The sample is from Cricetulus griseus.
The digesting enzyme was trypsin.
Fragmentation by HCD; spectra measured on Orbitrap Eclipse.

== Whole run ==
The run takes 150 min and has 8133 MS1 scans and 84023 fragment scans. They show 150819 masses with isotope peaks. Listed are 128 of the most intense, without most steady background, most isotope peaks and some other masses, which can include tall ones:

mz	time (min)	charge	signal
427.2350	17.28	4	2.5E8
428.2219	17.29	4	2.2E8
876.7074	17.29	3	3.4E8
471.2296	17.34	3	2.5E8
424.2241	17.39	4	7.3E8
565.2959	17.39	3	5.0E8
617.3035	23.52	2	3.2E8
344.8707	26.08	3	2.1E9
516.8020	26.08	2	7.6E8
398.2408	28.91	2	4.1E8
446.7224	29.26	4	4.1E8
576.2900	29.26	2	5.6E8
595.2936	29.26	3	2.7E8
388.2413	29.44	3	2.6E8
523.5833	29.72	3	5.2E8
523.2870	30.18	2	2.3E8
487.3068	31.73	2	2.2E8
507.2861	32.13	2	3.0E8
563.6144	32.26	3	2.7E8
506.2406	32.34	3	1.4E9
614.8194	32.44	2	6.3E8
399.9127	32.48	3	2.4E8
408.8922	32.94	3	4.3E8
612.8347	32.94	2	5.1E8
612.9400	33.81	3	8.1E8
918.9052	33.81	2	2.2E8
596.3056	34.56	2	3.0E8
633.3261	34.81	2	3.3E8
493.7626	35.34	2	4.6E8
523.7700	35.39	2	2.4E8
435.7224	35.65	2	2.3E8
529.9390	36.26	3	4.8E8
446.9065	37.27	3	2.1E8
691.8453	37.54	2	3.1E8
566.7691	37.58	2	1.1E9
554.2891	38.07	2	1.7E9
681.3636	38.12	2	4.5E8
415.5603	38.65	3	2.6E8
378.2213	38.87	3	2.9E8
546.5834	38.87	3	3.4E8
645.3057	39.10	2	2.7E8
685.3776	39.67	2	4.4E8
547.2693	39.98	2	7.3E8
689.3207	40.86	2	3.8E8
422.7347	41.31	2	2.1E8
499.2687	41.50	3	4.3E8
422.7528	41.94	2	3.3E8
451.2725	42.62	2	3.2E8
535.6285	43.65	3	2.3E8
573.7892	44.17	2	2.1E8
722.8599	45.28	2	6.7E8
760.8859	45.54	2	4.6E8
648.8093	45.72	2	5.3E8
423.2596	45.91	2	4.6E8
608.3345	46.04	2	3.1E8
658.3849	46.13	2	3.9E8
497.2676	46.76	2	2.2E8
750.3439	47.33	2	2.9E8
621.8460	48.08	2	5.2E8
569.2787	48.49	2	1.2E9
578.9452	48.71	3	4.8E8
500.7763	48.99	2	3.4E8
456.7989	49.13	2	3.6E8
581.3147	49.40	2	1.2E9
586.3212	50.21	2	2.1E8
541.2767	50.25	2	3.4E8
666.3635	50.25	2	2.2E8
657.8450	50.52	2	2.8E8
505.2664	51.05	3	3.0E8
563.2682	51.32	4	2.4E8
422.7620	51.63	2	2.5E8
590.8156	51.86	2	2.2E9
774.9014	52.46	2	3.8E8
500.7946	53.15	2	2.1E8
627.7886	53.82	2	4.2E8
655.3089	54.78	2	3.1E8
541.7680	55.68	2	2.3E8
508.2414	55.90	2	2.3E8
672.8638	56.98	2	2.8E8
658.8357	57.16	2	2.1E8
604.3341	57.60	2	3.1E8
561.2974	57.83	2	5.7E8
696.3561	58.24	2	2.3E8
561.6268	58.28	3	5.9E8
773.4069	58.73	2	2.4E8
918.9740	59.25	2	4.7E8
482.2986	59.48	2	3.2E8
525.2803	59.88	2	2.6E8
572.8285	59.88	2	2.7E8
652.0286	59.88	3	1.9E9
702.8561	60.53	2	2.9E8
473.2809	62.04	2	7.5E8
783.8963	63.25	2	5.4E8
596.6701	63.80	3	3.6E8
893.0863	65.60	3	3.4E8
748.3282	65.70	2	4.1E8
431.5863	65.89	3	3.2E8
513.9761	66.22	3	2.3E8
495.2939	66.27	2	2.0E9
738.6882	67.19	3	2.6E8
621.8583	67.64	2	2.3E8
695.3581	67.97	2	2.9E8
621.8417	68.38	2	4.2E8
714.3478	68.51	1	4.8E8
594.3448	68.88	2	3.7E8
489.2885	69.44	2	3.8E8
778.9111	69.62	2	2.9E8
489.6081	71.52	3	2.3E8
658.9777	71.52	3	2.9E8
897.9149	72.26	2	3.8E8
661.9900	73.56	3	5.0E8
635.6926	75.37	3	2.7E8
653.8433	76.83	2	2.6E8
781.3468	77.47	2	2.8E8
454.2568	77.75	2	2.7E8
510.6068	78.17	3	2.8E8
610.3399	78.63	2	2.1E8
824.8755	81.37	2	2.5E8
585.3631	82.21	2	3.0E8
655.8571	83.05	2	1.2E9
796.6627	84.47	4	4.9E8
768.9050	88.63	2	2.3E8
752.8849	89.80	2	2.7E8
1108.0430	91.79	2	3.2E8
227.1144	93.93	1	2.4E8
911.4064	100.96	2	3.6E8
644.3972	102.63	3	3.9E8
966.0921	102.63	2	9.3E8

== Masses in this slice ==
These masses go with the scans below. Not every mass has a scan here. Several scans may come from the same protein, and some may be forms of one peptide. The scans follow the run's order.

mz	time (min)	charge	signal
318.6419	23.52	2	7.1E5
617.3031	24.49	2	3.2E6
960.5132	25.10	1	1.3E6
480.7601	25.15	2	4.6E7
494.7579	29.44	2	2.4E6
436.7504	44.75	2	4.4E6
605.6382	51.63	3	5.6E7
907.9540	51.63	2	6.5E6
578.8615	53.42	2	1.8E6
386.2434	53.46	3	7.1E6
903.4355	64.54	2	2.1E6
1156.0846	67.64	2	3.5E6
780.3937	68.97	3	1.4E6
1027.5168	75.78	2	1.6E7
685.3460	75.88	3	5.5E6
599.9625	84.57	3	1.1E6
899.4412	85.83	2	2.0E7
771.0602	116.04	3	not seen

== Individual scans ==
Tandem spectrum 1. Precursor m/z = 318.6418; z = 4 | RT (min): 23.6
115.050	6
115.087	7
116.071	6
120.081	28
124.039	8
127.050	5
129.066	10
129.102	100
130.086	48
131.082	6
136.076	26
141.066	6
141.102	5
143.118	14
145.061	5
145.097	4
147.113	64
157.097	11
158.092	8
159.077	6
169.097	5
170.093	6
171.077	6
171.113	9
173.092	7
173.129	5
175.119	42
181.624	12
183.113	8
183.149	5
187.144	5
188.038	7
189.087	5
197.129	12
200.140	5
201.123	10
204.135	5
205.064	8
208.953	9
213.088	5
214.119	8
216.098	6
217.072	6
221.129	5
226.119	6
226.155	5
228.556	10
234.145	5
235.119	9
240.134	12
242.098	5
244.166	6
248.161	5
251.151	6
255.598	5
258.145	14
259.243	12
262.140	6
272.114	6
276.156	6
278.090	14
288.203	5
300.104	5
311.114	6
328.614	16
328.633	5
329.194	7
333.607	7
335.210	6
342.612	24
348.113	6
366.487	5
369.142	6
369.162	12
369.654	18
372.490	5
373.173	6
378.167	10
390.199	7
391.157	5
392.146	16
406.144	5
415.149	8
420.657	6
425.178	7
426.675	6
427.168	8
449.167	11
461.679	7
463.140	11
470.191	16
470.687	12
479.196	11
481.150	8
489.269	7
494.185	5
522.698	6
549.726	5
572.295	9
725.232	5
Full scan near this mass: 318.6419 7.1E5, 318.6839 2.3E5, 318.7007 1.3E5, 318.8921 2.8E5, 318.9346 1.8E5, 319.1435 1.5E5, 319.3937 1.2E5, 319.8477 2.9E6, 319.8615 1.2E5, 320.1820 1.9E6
Peaks accounted for: 147.113 [y1 +K]; 276.156 [y2 +E]; 390.199 [y3 +N]; 489.269 [y4 +V]; 328.633 [y5++ +E[Cation:Ca]]; 378.167 [y6++ +V]; 479.196 [y8++ +SD]; 157.097 [b2 +VG]; 214.119 [b3 +G]; 130.086 [y1-NH3]; 258.145 [y2-H2O]; 373.173 [y3-NH3]; 369.162 [y6-H2O++]; 369.654 [y6-NH3++]; 426.675 [y7-H2O++]; 427.168 [y7-NH3++]; 470.191 [y8-H2O++]; 470.687 [y8-NH3++]; 129.102 [a2]; 216.098 [internal GGT]
Sequence: VGGTSDVEVNEK + a calcium ion in place of two protons (+37.947 Da) (site open) (probable, 90%)

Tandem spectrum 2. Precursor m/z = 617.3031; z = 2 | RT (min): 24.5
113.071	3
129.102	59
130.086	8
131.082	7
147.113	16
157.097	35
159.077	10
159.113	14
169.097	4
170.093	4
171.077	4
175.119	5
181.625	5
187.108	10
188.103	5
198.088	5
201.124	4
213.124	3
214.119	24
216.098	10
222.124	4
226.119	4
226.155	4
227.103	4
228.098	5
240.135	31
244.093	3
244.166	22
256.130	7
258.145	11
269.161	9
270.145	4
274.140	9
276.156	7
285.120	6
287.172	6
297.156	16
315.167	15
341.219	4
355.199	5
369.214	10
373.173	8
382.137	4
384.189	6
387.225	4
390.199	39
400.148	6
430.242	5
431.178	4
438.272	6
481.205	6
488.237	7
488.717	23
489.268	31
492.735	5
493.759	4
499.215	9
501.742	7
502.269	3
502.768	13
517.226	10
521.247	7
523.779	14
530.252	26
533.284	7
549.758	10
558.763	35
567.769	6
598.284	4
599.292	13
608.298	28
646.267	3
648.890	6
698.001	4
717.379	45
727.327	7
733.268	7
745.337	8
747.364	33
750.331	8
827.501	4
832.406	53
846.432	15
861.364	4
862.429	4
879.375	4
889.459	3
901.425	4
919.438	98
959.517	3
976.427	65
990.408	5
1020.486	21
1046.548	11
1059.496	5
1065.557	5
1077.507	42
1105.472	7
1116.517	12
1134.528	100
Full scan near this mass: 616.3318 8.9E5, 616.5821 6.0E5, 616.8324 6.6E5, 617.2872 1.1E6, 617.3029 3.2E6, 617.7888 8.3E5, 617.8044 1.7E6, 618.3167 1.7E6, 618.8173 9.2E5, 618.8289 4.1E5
Against scan 1, the neutral mass is about 37.95 Da lighter. Shared peaks include that scan's b2, b3, y1, y2, y3 and y4.
Peaks accounted for: 147.113 [y1 +K]; 276.156 [y2 +E]; 390.199 [y3 +N]; 489.268 [y4 +V]; 717.379 [y6 +VE]; 832.406 [y7 +D]; 919.438 [y8 +S]; 1020.486 [y9 +T]; 1077.507 [y10 +G]; 1134.528 [y11 +G]; 567.769 [y11++]; 157.097 [b2 +VG]; 214.119 [b3 +G]; 315.167 [b4 +T]; 517.226 [b6 +SD]; 745.337 [b8 +VE]; 130.086 [y1-NH3]; 258.145 [y2-H2O]; 373.173 [y3-NH3]; 901.425 [y8-H2O]; 501.742 [y9-H2O++]; 1059.496 [y10-H2O]; 530.252 [y10-H2O++]; 1116.517 [y11-H2O]; 558.763 [y11-H2O++]; 297.156 [b4-H2O]; 384.189 [b5-H2O]; 499.215 [b6-H2O]; 598.284 [b7-H2O]; 727.327 [b8-H2O]; 129.102 [a2]; 287.172 [a4]; 608.298 [p-H2O++]; 131.082 [internal GT-CO]; 159.077 [internal GT]; 198.088 [internal GGT-H2O]; 216.098 [internal GGT]; 244.093 [internal NE]; 431.178 [internal SDVE]
Sequence: VGGTSDVEVNEK (secure, 99%)
Probably mixed in: KEPEFDDEPK (2+), giving 244.166 [y2]; 355.199 [b3]; 488.237 [y4]; 750.331 [y6]; 861.364 [b7]; 879.375 [y7]; 976.427 [y8]; 990.408 [b8]; 1105.472 [y9]

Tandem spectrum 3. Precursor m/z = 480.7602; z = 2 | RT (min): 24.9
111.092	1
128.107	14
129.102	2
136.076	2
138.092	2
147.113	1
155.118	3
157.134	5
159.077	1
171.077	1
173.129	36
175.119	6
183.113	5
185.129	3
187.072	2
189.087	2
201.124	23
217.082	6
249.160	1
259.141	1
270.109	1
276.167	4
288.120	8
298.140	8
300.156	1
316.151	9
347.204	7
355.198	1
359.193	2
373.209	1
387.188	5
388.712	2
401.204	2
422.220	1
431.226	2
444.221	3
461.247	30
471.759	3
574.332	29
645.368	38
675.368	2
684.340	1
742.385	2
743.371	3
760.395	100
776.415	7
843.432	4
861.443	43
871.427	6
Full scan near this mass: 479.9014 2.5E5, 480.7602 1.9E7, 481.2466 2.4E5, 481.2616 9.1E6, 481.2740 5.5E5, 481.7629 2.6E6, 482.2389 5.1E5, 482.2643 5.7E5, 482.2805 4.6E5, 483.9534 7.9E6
Peaks accounted for: 175.119 [y1 +R]; 276.167 [y2 +T]; 347.204 [y3 +A]; 461.247 [y4 +N]; 574.332 [y5 +L]; 645.368 [y6 +A]; 760.395 [y7 +D]; 861.443 [y8 +T]; 431.226 [y8++]; 201.124 [b2 +VT]; 316.151 [b3 +D]; 387.188 [b4 +A]; 259.141 [y2-NH3]; 444.221 [y4-NH3]; 742.385 [y7-H2O]; 743.371 [y7-NH3]; 843.432 [y8-H2O]; 422.220 [y8-H2O++]; 183.113 [b2-H2O]; 298.140 [b3-H2O]; 173.129 [a2]; 359.193 [a4]; 471.759 [p-H2O++]; 157.134 [internal AL-CO]; 159.077 [internal DA-CO]; 185.129 [internal AL]; 187.072 [internal DA]; 189.087 [internal TD-CO]; 217.082 [internal TD]; 270.109 [internal TDA-H2O]; 288.120 [internal TDA]; 300.156 [internal DAL]; 401.204 [internal TDAL]
Sequence: VTDALNATR (secure, 99%)

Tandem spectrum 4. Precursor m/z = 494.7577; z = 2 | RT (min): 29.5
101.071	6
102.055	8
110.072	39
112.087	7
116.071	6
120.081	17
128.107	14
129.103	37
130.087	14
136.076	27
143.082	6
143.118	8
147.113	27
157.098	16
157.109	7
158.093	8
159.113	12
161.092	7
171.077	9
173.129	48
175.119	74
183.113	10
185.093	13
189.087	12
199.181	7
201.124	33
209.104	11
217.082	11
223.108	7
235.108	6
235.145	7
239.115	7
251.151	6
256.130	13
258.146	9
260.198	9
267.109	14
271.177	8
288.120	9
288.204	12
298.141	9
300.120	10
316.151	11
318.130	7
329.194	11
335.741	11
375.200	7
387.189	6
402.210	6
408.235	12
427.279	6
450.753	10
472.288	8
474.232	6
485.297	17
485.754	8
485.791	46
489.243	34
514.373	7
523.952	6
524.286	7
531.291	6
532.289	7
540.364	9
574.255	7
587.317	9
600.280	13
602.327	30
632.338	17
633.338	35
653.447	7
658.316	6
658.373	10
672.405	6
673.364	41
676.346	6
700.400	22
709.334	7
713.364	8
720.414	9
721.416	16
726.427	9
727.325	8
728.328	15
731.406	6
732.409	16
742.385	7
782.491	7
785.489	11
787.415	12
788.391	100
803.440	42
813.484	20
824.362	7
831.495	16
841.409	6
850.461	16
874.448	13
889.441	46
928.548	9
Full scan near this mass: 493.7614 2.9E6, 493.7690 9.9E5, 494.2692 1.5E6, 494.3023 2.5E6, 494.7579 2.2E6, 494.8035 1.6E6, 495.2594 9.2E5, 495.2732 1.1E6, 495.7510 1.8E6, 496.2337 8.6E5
Compared with scan 3, this peptide measures about 28.00 Da heavier. Recurring here: scan 3's b2, b3, b4 and y1. Moved by the same mass: scan 3's y3 to 375.200, y4 to 489.243, y5 to 602.327, y6 to 673.364, y7 to 788.391.
Peaks accounted for: 175.119 [y1 +R]; 375.200 [y3 +AT[Formyl]]; 489.243 [y4 +N]; 602.327 [y5 +L]; 673.364 [y6 +A]; 788.391 [y7 +D]; 889.441 [y8 +T]; 201.124 [b2 +VT]; 316.151 [b3 +D]; 387.189 [b4 +A]; 157.109 [y1-H2O]; 158.093 [y1-NH3]; 183.113 [b2-H2O]; 298.141 [b3-H2O]; 173.129 [a2]; 485.754 [p-H2O++]; 288.120 [internal TDA]; 112.087 [immonium R-NH3]
Sequence: VTDALNAT[Formyl]R (probable, 85%)

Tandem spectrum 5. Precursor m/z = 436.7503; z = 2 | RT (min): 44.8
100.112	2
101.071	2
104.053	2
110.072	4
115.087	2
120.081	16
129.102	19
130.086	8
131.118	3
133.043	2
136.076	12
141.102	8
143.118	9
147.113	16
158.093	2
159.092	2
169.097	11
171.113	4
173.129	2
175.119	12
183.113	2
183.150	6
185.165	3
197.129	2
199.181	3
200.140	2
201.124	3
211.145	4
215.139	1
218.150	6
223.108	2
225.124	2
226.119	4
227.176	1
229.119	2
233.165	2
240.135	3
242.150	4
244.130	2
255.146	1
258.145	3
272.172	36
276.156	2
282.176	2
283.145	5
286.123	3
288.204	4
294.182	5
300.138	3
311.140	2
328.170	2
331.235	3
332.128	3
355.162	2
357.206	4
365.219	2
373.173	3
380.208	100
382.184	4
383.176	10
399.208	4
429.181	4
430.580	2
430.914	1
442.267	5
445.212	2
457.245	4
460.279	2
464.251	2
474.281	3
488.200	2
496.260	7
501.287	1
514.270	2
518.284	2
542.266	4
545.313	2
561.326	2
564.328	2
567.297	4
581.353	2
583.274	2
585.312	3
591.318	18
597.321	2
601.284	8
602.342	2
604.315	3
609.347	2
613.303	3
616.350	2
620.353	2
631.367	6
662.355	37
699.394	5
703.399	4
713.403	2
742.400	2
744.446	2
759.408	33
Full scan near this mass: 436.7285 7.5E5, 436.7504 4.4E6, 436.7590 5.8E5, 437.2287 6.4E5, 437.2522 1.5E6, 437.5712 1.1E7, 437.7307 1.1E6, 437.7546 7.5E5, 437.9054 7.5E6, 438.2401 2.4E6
Peaks accounted for: 147.113 [y1 +K]; 218.150 [y2 +A]; 331.235 [y3 +I]; 460.279 [y4 +T[Formyl]]; 591.318 [y5 +M]; 662.355 [y6 +A]; 759.408 [y7 +P]; 380.208 [y7++]; 211.145 [b2 +IP]; 542.266 [b5 +AMT[Formyl]]; 129.102 [y1-H2O]; 130.086 [y1-NH3]; 200.140 [y2-H2O]; 201.124 [y2-NH3]; 442.267 [y4-H2O]; 183.150 [a2]; 514.270 [a5]; 141.102 [internal PA-CO]; 169.097 [internal PA]; 300.138 [internal PAM]; 332.128 [internal AMT[Formyl]]; 429.181 [internal PAMT[Formyl]]; 445.212 [internal AMT[Formyl]I]; 613.303 [internal PAMT[Formyl]IA]; 104.053 [immonium M]
Sequence: IPAMT[Formyl]IAK (probable, 90%)

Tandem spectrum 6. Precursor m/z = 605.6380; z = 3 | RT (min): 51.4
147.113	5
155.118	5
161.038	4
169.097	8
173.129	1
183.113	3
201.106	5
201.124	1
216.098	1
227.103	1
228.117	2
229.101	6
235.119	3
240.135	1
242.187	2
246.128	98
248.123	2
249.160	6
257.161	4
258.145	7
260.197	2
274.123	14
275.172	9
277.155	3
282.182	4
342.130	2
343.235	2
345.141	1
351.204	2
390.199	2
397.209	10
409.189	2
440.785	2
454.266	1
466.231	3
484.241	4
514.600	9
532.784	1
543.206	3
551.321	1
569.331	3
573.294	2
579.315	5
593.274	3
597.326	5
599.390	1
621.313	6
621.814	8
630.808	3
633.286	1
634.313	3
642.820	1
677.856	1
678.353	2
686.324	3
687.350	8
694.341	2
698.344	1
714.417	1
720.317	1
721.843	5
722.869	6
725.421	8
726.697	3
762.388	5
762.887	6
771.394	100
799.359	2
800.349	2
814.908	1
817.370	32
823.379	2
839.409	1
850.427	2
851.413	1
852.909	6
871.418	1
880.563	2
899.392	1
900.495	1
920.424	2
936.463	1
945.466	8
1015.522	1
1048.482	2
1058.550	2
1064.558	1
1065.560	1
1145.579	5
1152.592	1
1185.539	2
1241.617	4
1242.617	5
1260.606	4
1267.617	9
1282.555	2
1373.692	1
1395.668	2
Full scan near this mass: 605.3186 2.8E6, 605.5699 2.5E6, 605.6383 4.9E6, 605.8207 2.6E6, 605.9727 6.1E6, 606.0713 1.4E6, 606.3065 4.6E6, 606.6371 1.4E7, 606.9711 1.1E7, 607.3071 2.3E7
Peaks accounted for: 147.113 [y1 +K]; 275.172 [y2 +Q]; 390.199 [y3 +D]; 633.286 [y5 +NE]; 720.317 [y6 +S]; 817.370 [y7 +P]; 409.189 [y7++]; 945.466 [y8 +K]; 1058.550 [y9 +L]; 1145.579 [y10 +S]; 573.294 [y10++]; 1260.606 [y11 +D]; 630.808 [y11++]; 1373.692 [y12 +L]; 687.350 [y12++]; 722.869 [y13++ +A]; 771.394 [y14++ +P]; 514.600 [y14+++]; 274.123 [b2 +C[Carbamidomethyl]I]; 257.161 [y2-H2O]; 258.145 [y2-NH3]; 799.359 [y7-H2O]; 800.349 [y7-NH3]; 762.388 [y14-H2O++]; 762.887 [y14-NH3++]; 246.128 [a2]; 169.097 [internal PA]; 173.129 [internal SL-CO]; 183.113 [internal SL-H2O]; 201.124 [internal SL]; 282.182 [internal IPA]; 397.209 [internal PALD]; 484.241 [internal PALDS]; 543.206 [internal PSNED]; 597.326 [internal PALDSL]
Sequence: C[Carbamidomethyl]IPALDSLKPSNEDQK (secure, 99%)
Probably mixed in: IKPHLMSQELPEDWDKQPVK (4+), giving 242.187 [b2]; 343.235 [y3]; 599.390 [y5]; 714.417 [y6]; 900.495 [y7]; 1015.522 [y8]; 1064.558 [b9]; 1241.617 [y10]

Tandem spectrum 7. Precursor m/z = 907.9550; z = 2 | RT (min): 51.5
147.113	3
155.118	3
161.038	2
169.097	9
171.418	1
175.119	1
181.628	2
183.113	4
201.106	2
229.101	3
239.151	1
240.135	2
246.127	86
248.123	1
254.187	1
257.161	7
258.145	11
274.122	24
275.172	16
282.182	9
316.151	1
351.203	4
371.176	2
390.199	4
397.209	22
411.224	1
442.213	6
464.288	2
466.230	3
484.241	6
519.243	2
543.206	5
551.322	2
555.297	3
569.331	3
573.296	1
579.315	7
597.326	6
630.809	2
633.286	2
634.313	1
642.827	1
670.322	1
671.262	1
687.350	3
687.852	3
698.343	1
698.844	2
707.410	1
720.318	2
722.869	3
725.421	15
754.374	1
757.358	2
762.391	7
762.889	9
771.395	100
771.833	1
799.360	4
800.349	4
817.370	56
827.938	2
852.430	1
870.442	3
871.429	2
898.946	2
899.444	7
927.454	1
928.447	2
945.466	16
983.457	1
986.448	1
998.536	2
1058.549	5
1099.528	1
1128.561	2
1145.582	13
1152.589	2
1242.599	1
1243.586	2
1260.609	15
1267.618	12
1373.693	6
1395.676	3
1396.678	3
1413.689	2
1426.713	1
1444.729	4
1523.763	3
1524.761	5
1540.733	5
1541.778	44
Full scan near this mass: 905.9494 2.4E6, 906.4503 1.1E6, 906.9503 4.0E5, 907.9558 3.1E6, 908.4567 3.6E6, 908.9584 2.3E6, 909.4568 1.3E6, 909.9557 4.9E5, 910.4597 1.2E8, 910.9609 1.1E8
The same neutral mass as scan 6, in a different charge state and at about the same time. The peaks in common include scan 6's y10, y10++, y11, y11++, y12, y12++, y13++ and y14++.
Peaks accounted for: 147.113 [y1 +K]; 275.172 [y2 +Q]; 390.199 [y3 +D]; 519.243 [y4 +E]; 633.286 [y5 +N]; 720.318 [y6 +S]; 817.370 [y7 +P]; 945.466 [y8 +K]; 1058.549 [y9 +L]; 1145.582 [y10 +S]; 573.296 [y10++]; 1260.609 [y11 +D]; 630.809 [y11++]; 1373.693 [y12 +L]; 687.350 [y12++]; 1444.729 [y13 +A]; 722.869 [y13++]; 1541.778 [y14 +P]; 771.395 [y14++]; 827.938 [y15++ +I]; 274.122 [b2 +C[Carbamidomethyl]I]; 371.176 [b3 +P]; 442.213 [b4 +A]; 555.297 [b5 +L]; 670.322 [b6 +D]; 757.358 [b7 +S]; 870.442 [b8 +L]; 998.536 [b9 +K]; 1540.733 [b14]; 257.161 [y2-H2O]; 258.145 [y2-NH3]; 799.360 [y7-H2O]; 800.349 [y7-NH3]; 927.454 [y8-H2O]; 928.447 [y8-NH3]; 1128.561 [y10-NH3]; 1242.599 [y11-H2O]; 1243.586 [y11-NH3]; 1426.713 [y13-H2O]; 1523.763 [y14-H2O]; 1524.761 [y14-NH3]; 762.391 [y14-H2O++]; 762.889 [y14-NH3++]; 852.430 [b8-H2O]; 246.127 [a2]; 898.946 [p-H2O++]; 899.444 [p-NH3++]; 169.097 [internal PA]; 282.182 [internal IPA]; 316.151 [internal LDS]; 397.209 [internal PALD]; 484.241 [internal PALDS]; 543.206 [internal PSNED]; 597.326 [internal PALDSL]; 671.262 [internal PSNEDQ]; 687.852 [y12++ iso1]
Sequence: C[Carbamidomethyl]IPALDSLKPSNEDQK (secure, 99%)

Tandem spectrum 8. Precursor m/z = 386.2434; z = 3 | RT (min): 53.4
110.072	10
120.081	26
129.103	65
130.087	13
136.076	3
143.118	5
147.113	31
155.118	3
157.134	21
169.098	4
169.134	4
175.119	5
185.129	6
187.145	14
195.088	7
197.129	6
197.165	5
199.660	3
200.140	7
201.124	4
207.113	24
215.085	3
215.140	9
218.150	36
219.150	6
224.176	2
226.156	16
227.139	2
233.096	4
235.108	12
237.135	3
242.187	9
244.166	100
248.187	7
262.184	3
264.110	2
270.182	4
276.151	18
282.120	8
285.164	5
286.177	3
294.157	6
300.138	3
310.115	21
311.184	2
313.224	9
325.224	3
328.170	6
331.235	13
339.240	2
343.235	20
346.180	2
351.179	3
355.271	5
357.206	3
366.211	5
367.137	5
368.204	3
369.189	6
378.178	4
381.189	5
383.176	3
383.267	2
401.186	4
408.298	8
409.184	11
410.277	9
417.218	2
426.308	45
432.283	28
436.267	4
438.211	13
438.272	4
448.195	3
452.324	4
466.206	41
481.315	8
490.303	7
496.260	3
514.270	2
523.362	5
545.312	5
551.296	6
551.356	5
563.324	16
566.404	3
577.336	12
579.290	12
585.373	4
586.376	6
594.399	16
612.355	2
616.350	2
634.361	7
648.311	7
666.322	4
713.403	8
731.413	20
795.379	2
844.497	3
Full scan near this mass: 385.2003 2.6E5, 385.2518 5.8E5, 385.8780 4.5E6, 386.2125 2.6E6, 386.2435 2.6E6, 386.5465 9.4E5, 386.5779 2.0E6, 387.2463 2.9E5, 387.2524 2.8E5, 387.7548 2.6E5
Compared with scan 5, this peptide measures about 284.22 Da heavier. Shared peaks include that scan's y1, y2 and y3.
Peaks accounted for: 147.113 [y1 +K]; 218.150 [y2 +A]; 331.235 [y3 +I]; 432.283 [y4 +T]; 563.324 [y5 +M]; 634.361 [y6 +A]; 731.413 [y7 +P]; 366.211 [y7++]; 844.497 [y8 +I]; 185.129 [b2 +AL]; 313.224 [b3 +K]; 426.308 [b4 +I]; 523.362 [b5 +P]; 262.184 [b5++]; 594.399 [b6 +A]; 129.103 [y1-H2O]; 130.087 [y1-NH3]; 200.140 [y2-H2O]; 201.124 [y2-NH3]; 545.312 [y5-H2O]; 616.350 [y6-H2O]; 713.403 [y7-H2O]; 357.206 [y7-H2O++]; 408.298 [b4-H2O]; 157.134 [a2]; 566.404 [a6]; 286.177 [internal TIA]; 300.138 [internal PAM]; 328.170 [internal MTI-H2O]; 339.240 [internal KIP]; 346.180 [internal MTI]; 355.271 [internal LKI]; 401.186 [internal PAMT]; 410.277 [internal KIPA]; 417.218 [internal AMTI]; 452.324 [internal LKIP]; 514.270 [internal PAMTI]
Sequence: ALKIPAMTIAK (secure, 99%)

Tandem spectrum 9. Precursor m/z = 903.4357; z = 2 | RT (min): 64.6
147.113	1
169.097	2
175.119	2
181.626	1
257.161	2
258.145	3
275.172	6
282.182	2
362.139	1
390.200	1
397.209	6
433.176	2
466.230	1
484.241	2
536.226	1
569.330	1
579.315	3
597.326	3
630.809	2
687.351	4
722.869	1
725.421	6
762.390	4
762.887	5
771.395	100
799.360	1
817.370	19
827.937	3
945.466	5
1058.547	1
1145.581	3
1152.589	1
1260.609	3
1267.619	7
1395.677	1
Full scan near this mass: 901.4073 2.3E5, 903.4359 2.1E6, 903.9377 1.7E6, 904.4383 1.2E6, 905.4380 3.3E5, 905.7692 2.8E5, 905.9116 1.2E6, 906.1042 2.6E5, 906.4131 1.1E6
Against scan 6, this peptide measures about 9.04 Da lighter. Shared peaks include scan 6's y8, y9, y10, y11, y11++, y12++, y13++ and y14++.
Peaks accounted for: 147.113 [y1 +K]; 275.172 [y2 +Q]; 390.200 [y3 +D]; 817.370 [y7]; 945.466 [y8 +K]; 1058.547 [y9 +L]; 1145.581 [y10 +S]; 1260.609 [y11 +D]; 630.809 [y11++]; 687.351 [y12++ +L]; 722.869 [y13++ +A]; 771.395 [y14++ +P]; 827.937 [y15++ +I]; 362.139 [b3 +C[Trioxidation]IP]; 433.176 [b4 +A]; 257.161 [y2-H2O]; 258.145 [y2-NH3]; 799.360 [y7-H2O]; 762.390 [y14-H2O++]; 762.887 [y14-NH3++]; 169.097 [internal PA]; 282.182 [internal IPA]; 397.209 [internal PALD]; 484.241 [internal PALDS]; 597.326 [internal PALDSL]
Sequence: C[Trioxidation]IPALDSLKPSNEDQK (probable, 90%)

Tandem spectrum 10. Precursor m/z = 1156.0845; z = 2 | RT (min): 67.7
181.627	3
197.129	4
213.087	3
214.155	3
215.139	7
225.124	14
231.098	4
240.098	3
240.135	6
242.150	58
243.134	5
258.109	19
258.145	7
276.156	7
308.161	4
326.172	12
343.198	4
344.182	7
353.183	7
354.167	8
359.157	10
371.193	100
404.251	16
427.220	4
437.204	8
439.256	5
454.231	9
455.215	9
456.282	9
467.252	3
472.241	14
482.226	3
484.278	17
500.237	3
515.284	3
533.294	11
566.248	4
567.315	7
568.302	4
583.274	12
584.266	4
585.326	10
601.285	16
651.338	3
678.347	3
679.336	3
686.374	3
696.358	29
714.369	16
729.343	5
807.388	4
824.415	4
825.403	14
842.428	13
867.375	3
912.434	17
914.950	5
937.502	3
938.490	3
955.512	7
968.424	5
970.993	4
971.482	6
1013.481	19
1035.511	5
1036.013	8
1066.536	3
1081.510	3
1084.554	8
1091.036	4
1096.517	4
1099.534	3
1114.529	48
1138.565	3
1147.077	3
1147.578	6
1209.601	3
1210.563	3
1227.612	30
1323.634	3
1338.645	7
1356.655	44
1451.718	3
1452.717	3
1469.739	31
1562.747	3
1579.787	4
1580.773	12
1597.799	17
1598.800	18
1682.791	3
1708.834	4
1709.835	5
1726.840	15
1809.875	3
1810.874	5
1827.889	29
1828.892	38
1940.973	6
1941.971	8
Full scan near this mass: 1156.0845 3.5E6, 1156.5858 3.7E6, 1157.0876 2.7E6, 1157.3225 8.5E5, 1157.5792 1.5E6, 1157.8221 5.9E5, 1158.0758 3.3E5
Peaks accounted for: 276.156 [y2 +EK]; 404.251 [y3 +K]; 533.294 [y4 +E]; 696.358 [y5 +Y]; 825.403 [y6 +E]; 912.434 [y7 +S]; 1013.481 [y8 +T]; 1114.529 [y9 +T]; 1227.612 [y10 +I]; 1356.655 [y11 +E]; 1469.739 [y12 +L]; 1597.799 [y13 +Q]; 1726.840 [y14 +E]; 1827.889 [y15 +T]; 1940.973 [y16 +I]; 970.993 [y16++]; 1035.511 [y17++ +E]; 1099.534 [y18++ +Q]; 242.150 [b2 +IQ]; 371.193 [b3 +E]; 484.278 [b4 +I]; 585.326 [b5 +T]; 714.369 [b6 +E]; 842.428 [b7 +Q]; 955.512 [b8 +L]; 1084.554 [b9 +E]; 258.145 [y2-H2O]; 515.284 [y4-H2O]; 678.347 [y5-H2O]; 679.336 [y5-NH3]; 807.388 [y6-H2O]; 1096.517 [y9-H2O]; 1209.601 [y10-H2O]; 1338.645 [y11-H2O]; 1451.718 [y12-H2O]; 1452.717 [y12-NH3]; 1579.787 [y13-H2O]; 1580.773 [y13-NH3]; 1708.834 [y14-H2O]; 1809.875 [y15-H2O]; 1810.874 [y15-NH3]; 1091.036 [y18-NH3++]; 225.124 [b2-NH3]; 353.183 [b3-H2O]; 354.167 [b3-NH3]; 467.252 [b4-NH3]; 567.315 [b5-H2O]; 568.302 [b5-NH3]; 824.415 [b7-H2O]; 937.502 [b8-H2O]; 938.490 [b8-NH3]; 1066.536 [b9-H2O]; 214.155 [a2]; 343.198 [a3]; 456.282 [a4]; 686.374 [a6]; 1147.077 [p-H2O++]; 1147.578 [p-NH3++]; 197.129 [internal IT-H2O]; 213.087 [internal TE-H2O]; 215.139 [internal IT]; 231.098 [internal TE]; 240.098 [internal QE-H2O]; 243.134 [internal EI]; 258.109 [internal QE]; 326.172 [internal EIT-H2O]; 344.182 [internal EIT]; 359.157 [internal TEQ]; 472.241 [internal QEIT]; 500.237 [internal EQLE]; 1036.013 [y17++ iso1]; 1598.800 [y13 iso1]; 1709.835 [y14-H2O iso1]; 1828.892 [y15 iso1]; 1941.971 [y16 iso1]
Sequence: IQEITEQLEITTSEYEKEK (secure, 99%)

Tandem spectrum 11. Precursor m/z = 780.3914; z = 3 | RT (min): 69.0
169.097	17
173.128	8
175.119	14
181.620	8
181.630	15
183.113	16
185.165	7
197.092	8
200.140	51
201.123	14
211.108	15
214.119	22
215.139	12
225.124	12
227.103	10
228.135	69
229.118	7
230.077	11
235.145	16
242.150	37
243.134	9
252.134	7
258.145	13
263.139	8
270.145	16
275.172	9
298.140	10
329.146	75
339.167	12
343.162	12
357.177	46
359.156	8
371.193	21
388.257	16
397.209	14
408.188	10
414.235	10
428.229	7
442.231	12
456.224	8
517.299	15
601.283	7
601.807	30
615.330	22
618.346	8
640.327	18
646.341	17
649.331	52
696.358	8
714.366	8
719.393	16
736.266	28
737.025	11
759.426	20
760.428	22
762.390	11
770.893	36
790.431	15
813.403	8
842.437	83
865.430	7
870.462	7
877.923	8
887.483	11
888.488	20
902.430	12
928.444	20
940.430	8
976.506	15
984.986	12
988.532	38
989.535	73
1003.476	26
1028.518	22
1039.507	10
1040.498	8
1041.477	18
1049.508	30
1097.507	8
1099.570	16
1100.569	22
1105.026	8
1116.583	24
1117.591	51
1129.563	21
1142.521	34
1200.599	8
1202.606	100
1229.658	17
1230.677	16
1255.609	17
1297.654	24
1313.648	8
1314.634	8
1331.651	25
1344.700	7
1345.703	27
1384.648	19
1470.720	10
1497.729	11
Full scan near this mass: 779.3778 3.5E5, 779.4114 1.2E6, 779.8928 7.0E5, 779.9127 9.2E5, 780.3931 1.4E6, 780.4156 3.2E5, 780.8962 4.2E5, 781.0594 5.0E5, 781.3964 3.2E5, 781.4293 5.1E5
Relative to scan 10, this peptide measures about 28.00 Da heavier. The peaks in common include that scan's b2, b3, b6 and y5. Shifted by that mass: scan 10's y7 to 940.430, y8 to 1041.477, y9 to 1142.521, y10 to 1255.609, y11 to 1384.648.
Peaks accounted for: 696.358 [y5]; 940.430 [y7 +S[Formyl]E]; 1041.477 [y8 +T]; 1142.521 [y9 +T]; 1255.609 [y10 +I]; 1384.648 [y11 +E]; 1497.729 [y12 +L]; 813.403 [y13++ +Q]; 877.923 [y14++ +E]; 928.444 [y15++ +T]; 984.986 [y16++ +I]; 1049.508 [y17++ +E]; 242.150 [b2 +IQ]; 371.193 [b3 +E]; 714.366 [b6 +ITE]; 258.145 [y2-H2O]; 1040.498 [y17-H2O++]; 1105.026 [y18-NH3++]; 225.124 [b2-NH3]
Sequence: IQEITEQLEITTS[Formyl]EYEKEK (probable, 85%)

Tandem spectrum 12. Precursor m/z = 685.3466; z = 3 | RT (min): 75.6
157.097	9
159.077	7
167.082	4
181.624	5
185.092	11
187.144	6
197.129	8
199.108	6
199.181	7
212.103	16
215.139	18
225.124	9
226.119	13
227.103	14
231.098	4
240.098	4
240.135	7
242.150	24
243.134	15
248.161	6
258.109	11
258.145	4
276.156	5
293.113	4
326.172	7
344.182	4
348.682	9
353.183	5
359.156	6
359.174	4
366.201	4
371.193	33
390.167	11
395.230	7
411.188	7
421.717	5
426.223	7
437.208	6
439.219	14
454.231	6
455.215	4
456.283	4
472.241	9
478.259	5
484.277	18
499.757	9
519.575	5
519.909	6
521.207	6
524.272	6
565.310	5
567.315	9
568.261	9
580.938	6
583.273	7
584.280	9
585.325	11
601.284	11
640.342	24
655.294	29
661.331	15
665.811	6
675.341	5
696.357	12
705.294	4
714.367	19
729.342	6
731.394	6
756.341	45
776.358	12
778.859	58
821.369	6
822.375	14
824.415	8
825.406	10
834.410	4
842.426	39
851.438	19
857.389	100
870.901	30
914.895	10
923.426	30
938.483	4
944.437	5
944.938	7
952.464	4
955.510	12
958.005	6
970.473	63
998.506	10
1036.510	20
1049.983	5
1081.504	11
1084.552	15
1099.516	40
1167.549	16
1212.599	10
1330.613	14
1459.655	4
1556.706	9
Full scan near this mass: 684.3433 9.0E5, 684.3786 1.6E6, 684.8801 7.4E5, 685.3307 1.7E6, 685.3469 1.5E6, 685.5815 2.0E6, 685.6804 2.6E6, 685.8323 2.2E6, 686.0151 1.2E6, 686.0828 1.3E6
Relative to scan 10, the neutral mass is about 257.14 Da lighter. Recurring here: that scan's b3, b4, b5, b6, b7, b8, b9 and y2. Moved by the same mass: that scan's y5 to 439.219 (y3 here), y6 to 568.261 (y4 here), y7 to 655.294 (y5 here), y8 to 756.341 (y6 here), y9 to 857.389 (y7 here).
Peaks accounted for: 276.156 [y2 +EK]; 439.219 [y3 +Y]; 568.261 [y4 +E]; 655.294 [y5 +S]; 756.341 [y6 +T]; 857.389 [y7 +T]; 970.473 [y8 +I]; 1099.516 [y9 +E]; 1212.599 [y10 +L]; 242.150 [b2 +IQ]; 371.193 [b3 +E]; 484.277 [b4 +I]; 585.325 [b5 +T]; 714.367 [b6 +E]; 842.426 [b7 +Q]; 955.510 [b8 +L]; 1084.552 [b9 +E]; 258.145 [y2-H2O]; 952.464 [y8-H2O]; 1081.504 [y9-H2O]; 225.124 [b2-NH3]; 353.183 [b3-H2O]; 567.315 [b5-H2O]; 696.357 [b6-H2O]; 824.415 [b7-H2O]; 825.406 [b7-NH3]; 938.483 [b8-NH3]; 456.283 [a4]; 187.144 [internal IT-CO]; 197.129 [internal IT-H2O]; 215.139 [internal IT]; 231.098 [internal TE]; 240.098 [internal QE-H2O]; 243.134 [internal EI]; 258.109 [internal QE]; 293.113 [internal EY]; 326.172 [internal EIT-H2O]; 344.182 [internal EIT]; 359.156 [internal TEQ]; 472.241 [internal QEIT]
Sequence: IQEITEQLEITTSEYEK (secure, 99%)
Probably mixed in: ASQKPQPNFPSPEYMIFDHEFTK (4+), giving 159.077 [b2]; 248.161 [y2]; 395.230 [y3]; 524.272 [y4]; 640.342 [b6]; 661.331 [y5]; 776.358 [y6]; 851.438 [b8]; 923.426 [y7]; 998.506 [b9]; 1036.510 [y8]; 1167.549 [y9]; 1330.613 [y10]; 1459.655 [y11]; 1556.706 [y12]

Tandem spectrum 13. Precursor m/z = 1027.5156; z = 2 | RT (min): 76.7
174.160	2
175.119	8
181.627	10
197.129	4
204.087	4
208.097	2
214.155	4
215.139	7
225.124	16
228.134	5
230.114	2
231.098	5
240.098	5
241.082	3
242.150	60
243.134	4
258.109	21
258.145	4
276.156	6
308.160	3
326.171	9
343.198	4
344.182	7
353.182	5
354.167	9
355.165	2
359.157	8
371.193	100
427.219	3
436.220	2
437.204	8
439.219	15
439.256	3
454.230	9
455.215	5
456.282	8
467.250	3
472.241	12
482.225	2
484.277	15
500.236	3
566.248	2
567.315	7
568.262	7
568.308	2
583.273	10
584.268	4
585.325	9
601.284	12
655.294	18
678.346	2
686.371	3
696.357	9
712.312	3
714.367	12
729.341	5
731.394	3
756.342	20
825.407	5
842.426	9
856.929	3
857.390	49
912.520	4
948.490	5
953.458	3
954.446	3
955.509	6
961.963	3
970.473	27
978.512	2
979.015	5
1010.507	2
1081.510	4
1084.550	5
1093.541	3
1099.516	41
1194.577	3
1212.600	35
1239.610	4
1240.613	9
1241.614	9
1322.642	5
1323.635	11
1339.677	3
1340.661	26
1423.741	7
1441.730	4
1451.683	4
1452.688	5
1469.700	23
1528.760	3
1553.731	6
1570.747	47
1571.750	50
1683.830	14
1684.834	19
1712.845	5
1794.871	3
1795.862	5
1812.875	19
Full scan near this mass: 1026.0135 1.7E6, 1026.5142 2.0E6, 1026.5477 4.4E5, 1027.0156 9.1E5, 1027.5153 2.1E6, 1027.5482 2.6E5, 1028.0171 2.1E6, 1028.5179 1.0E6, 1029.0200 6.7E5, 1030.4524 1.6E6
The same neutral mass as scan 12, at another charge. The peaks in common include that scan's y3, y4, y5, y6, y7, y8, y9 and y10.
Peaks accounted for: 276.156 [y2 +EK]; 439.219 [y3 +Y]; 568.262 [y4 +E]; 655.294 [y5 +S]; 756.342 [y6 +T]; 857.390 [y7 +T]; 970.473 [y8 +I]; 1099.516 [y9 +E]; 1212.600 [y10 +L]; 1340.661 [y11 +Q]; 1469.700 [y12 +E]; 1570.747 [y13 +T]; 1683.830 [y14 +I]; 1812.875 [y15 +E]; 242.150 [b2 +IQ]; 371.193 [b3 +E]; 484.277 [b4 +I]; 585.325 [b5 +T]; 714.367 [b6 +E]; 842.426 [b7 +Q]; 955.509 [b8 +L]; 1084.550 [b9 +E]; 258.145 [y2-H2O]; 1081.510 [y9-H2O]; 1322.642 [y11-H2O]; 1323.635 [y11-NH3]; 1451.683 [y12-H2O]; 1452.688 [y12-NH3]; 1553.731 [y13-NH3]; 1794.871 [y15-H2O]; 1795.862 [y15-NH3]; 961.963 [y16-H2O++]; 225.124 [b2-NH3]; 353.182 [b3-H2O]; 354.167 [b3-NH3]; 467.250 [b4-NH3]; 567.315 [b5-H2O]; 696.357 [b6-H2O]; 825.407 [b7-NH3]; 214.155 [a2]; 343.198 [a3]; 456.282 [a4]; 686.371 [a6]; 197.129 [internal IT-H2O]; 215.139 [internal IT]; 230.114 [internal QE-CO]; 231.098 [internal TE]; 240.098 [internal QE-H2O]; 243.134 [internal EI]; 258.109 [internal QE]; 326.171 [internal EIT-H2O]; 344.182 [internal EIT]; 359.157 [internal TEQ]; 472.241 [internal QEIT]; 500.236 [internal EQLE]; 1571.750 [y13 iso1]; 1684.834 [y14 iso1]
Sequence: IQEITEQLEITTSEYEK (secure, 99%)

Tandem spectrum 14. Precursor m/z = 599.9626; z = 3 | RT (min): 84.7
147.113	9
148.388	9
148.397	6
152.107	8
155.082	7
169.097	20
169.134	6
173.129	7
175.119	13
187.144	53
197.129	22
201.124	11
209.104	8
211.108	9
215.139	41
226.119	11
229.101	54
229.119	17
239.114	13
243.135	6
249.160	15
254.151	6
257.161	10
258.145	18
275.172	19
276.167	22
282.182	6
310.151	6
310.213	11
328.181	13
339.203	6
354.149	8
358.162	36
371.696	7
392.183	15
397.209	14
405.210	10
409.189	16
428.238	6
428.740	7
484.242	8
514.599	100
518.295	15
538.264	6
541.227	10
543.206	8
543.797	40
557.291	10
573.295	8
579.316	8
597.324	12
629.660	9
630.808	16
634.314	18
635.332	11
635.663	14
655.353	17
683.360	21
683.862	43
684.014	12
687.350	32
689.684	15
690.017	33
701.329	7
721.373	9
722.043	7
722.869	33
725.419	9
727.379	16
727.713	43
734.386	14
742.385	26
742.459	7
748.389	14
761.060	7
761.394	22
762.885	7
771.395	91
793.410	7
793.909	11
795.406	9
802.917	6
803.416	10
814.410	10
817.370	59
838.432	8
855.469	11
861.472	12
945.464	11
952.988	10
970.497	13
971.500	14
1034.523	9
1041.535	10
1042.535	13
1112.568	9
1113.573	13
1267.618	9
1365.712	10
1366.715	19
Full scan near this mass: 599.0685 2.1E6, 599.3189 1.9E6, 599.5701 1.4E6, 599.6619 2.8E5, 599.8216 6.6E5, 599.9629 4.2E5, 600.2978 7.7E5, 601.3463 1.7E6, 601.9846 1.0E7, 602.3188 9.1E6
Relative to scan 6, this peptide measures about 17.03 Da lighter. Shared peaks include that scan's y7++, y8, y10++, y11++, y12++, y13++, y14++ and y14+++.
Peaks accounted for: 147.113 [y1 +K]; 275.172 [y2 +Q]; 817.370 [y7]; 409.189 [y7++]; 945.464 [y8 +K]; 573.295 [y10++ +SL]; 630.808 [y11++ +D]; 687.350 [y12++ +L]; 722.869 [y13++ +A]; 771.395 [y14++ +P]; 514.599 [y14+++]; 354.149 [b3 +C[Pyro-carbamidomethyl]IP]; 257.161 [y2-H2O]; 258.145 [y2-NH3]; 762.885 [y14-NH3++]; 229.101 [a2]; 282.182 [internal IPA]; 397.209 [internal PALD]; 484.242 [internal PALDS]; 543.206 [internal PSNED]; 597.324 [internal PALDSL]
Sequence: C[Pyro-carbamidomethyl]IPALDSLKPSNEDQK (favoured, 75%)

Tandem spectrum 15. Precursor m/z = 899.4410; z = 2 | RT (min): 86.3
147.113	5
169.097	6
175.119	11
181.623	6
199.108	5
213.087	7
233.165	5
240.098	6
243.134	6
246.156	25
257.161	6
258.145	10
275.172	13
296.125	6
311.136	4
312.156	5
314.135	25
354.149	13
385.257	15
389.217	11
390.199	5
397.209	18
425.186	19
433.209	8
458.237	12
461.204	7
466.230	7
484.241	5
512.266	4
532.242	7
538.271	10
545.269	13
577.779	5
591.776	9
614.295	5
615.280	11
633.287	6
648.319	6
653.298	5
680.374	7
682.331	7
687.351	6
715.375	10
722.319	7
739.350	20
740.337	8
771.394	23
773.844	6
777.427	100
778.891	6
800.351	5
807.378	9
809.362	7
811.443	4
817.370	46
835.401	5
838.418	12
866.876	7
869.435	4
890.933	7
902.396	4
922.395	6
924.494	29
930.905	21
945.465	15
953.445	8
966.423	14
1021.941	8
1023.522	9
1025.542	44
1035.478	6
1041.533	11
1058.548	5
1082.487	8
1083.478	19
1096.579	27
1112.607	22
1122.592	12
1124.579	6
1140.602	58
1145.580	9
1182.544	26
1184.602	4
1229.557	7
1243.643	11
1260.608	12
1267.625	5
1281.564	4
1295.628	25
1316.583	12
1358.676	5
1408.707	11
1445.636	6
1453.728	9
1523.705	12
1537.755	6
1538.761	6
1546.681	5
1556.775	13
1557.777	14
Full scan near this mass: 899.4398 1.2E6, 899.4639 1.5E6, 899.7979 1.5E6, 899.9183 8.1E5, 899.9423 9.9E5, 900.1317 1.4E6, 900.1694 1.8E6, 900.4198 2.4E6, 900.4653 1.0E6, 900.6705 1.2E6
Against scan 6, the neutral mass is about 17.02 Da lighter. The peaks in common include scan 6's y5, y7, y8, y9, y10, y11, y12++ and y14++.
Peaks accounted for: 147.113 [y1 +K]; 275.172 [y2 +Q]; 390.199 [y3 +D]; 633.287 [y5 +NE]; 817.370 [y7 +PS]; 945.465 [y8 +K]; 1058.548 [y9 +L]; 1145.580 [y10 +S]; 1260.608 [y11 +D]; 687.351 [y12++ +L]; 771.394 [y14++ +PA]; 354.149 [b3 +C[Pyro-carbamidomethyl]IP]; 425.186 [b4 +A]; 538.271 [b5 +L]; 653.298 [b6 +D]; 1523.705 [b14]; 257.161 [y2-H2O]; 258.145 [y2-NH3]; 615.280 [y5-H2O]; 800.351 [y7-NH3]; 722.319 [b7-H2O]; 835.401 [b8-H2O]; 890.933 [p-NH3++]; 397.209 [internal PALD]; 484.241 [internal PALDS]
Sequence: C[Pyro-carbamidomethyl]IPALDSLKPSNEDQK (favoured, 75%)

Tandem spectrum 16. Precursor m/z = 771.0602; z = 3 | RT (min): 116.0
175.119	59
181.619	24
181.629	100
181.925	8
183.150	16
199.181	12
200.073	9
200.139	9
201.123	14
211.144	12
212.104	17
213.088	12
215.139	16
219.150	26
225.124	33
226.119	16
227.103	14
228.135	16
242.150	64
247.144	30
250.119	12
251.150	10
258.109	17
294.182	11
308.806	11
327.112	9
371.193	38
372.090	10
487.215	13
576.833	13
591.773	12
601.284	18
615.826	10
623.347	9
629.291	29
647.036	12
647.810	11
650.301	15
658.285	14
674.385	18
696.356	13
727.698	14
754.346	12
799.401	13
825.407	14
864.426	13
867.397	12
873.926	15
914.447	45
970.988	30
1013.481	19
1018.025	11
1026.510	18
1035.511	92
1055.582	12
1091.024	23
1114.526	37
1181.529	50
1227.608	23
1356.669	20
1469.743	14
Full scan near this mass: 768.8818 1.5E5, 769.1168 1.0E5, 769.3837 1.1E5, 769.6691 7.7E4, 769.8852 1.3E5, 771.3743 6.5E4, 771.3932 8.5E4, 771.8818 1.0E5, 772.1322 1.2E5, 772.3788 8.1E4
The same neutral mass as scan 10, at another charge, but 48 min later. Recurring here: that scan's y5, y6, y8, y9, y10, y12, y16++ and y17++.
Peaks accounted for: 696.356 [y5]; 825.407 [y6 +E]; 1013.481 [y8 +TS]; 1114.526 [y9 +T]; 1227.608 [y10 +I]; 1469.743 [y12 +LE]; 799.401 [y13++ +Q]; 914.447 [y15++ +TE]; 970.988 [y16++ +I]; 1035.511 [y17++ +E]; 242.150 [b2 +IQ]; 371.193 [b3 +E]; 1026.510 [y17-H2O++]; 1091.024 [y18-NH3++]; 225.124 [b2-NH3]
Sequence: IQEITEQLEITTSEYEKEK (secure, 99%)

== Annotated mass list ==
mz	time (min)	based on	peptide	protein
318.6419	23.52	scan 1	VGGTSDVEVNEK + a calcium ion in place of two protons (+37.947 Da) (site open)	HSPD1
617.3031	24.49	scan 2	VGGTSDVEVNEK	HSPD1
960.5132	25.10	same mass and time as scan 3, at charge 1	VTDALNATR	HSPD1
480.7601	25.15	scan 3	VTDALNATR	HSPD1
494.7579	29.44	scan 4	VTDALNAT[Formyl]R	HSPD1
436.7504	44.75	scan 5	IPAMT[Formyl]IAK	HSPD1
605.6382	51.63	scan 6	C[Carbamidomethyl]IPALDSLKPSNEDQK	HSPD1
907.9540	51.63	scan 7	C[Carbamidomethyl]IPALDSLKPSNEDQK	HSPD1
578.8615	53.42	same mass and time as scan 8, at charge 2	ALKIPAMTIAK	HSPD1
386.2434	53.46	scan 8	ALKIPAMTIAK	HSPD1
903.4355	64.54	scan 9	C[Trioxidation]IPALDSLKPSNEDQK	HSPD1
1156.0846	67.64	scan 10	IQEITEQLEITTSEYEKEK	HSPD1
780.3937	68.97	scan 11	IQEITEQLEITTS[Formyl]EYEKEK	HSPD1
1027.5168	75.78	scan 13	IQEITEQLEITTSEYEK	HSPD1
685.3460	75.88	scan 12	IQEITEQLEITTSEYEK	HSPD1
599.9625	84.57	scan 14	C[Pyro-carbamidomethyl]IPALDSLKPSNEDQK (uncertain)	HSPD1, if the peptide is right
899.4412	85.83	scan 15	C[Pyro-carbamidomethyl]IPALDSLKPSNEDQK (uncertain)	HSPD1, if the peptide is right
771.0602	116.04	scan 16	IQEITEQLEITTSEYEKEK	HSPD1

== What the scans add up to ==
- Scans 1, 2, 3, 4, 5, 6, 7, 8, 9, 10, 11, 12, 13 and 16: 7 peptides of 60 kDa heat shock protein, mitochondrial (HSPD1, P18687). These scans cover residues 371-389, 406-417, 421-429, 447-462 and 471-481 of its 573 residues. Scans 14 and 15 may belong here too.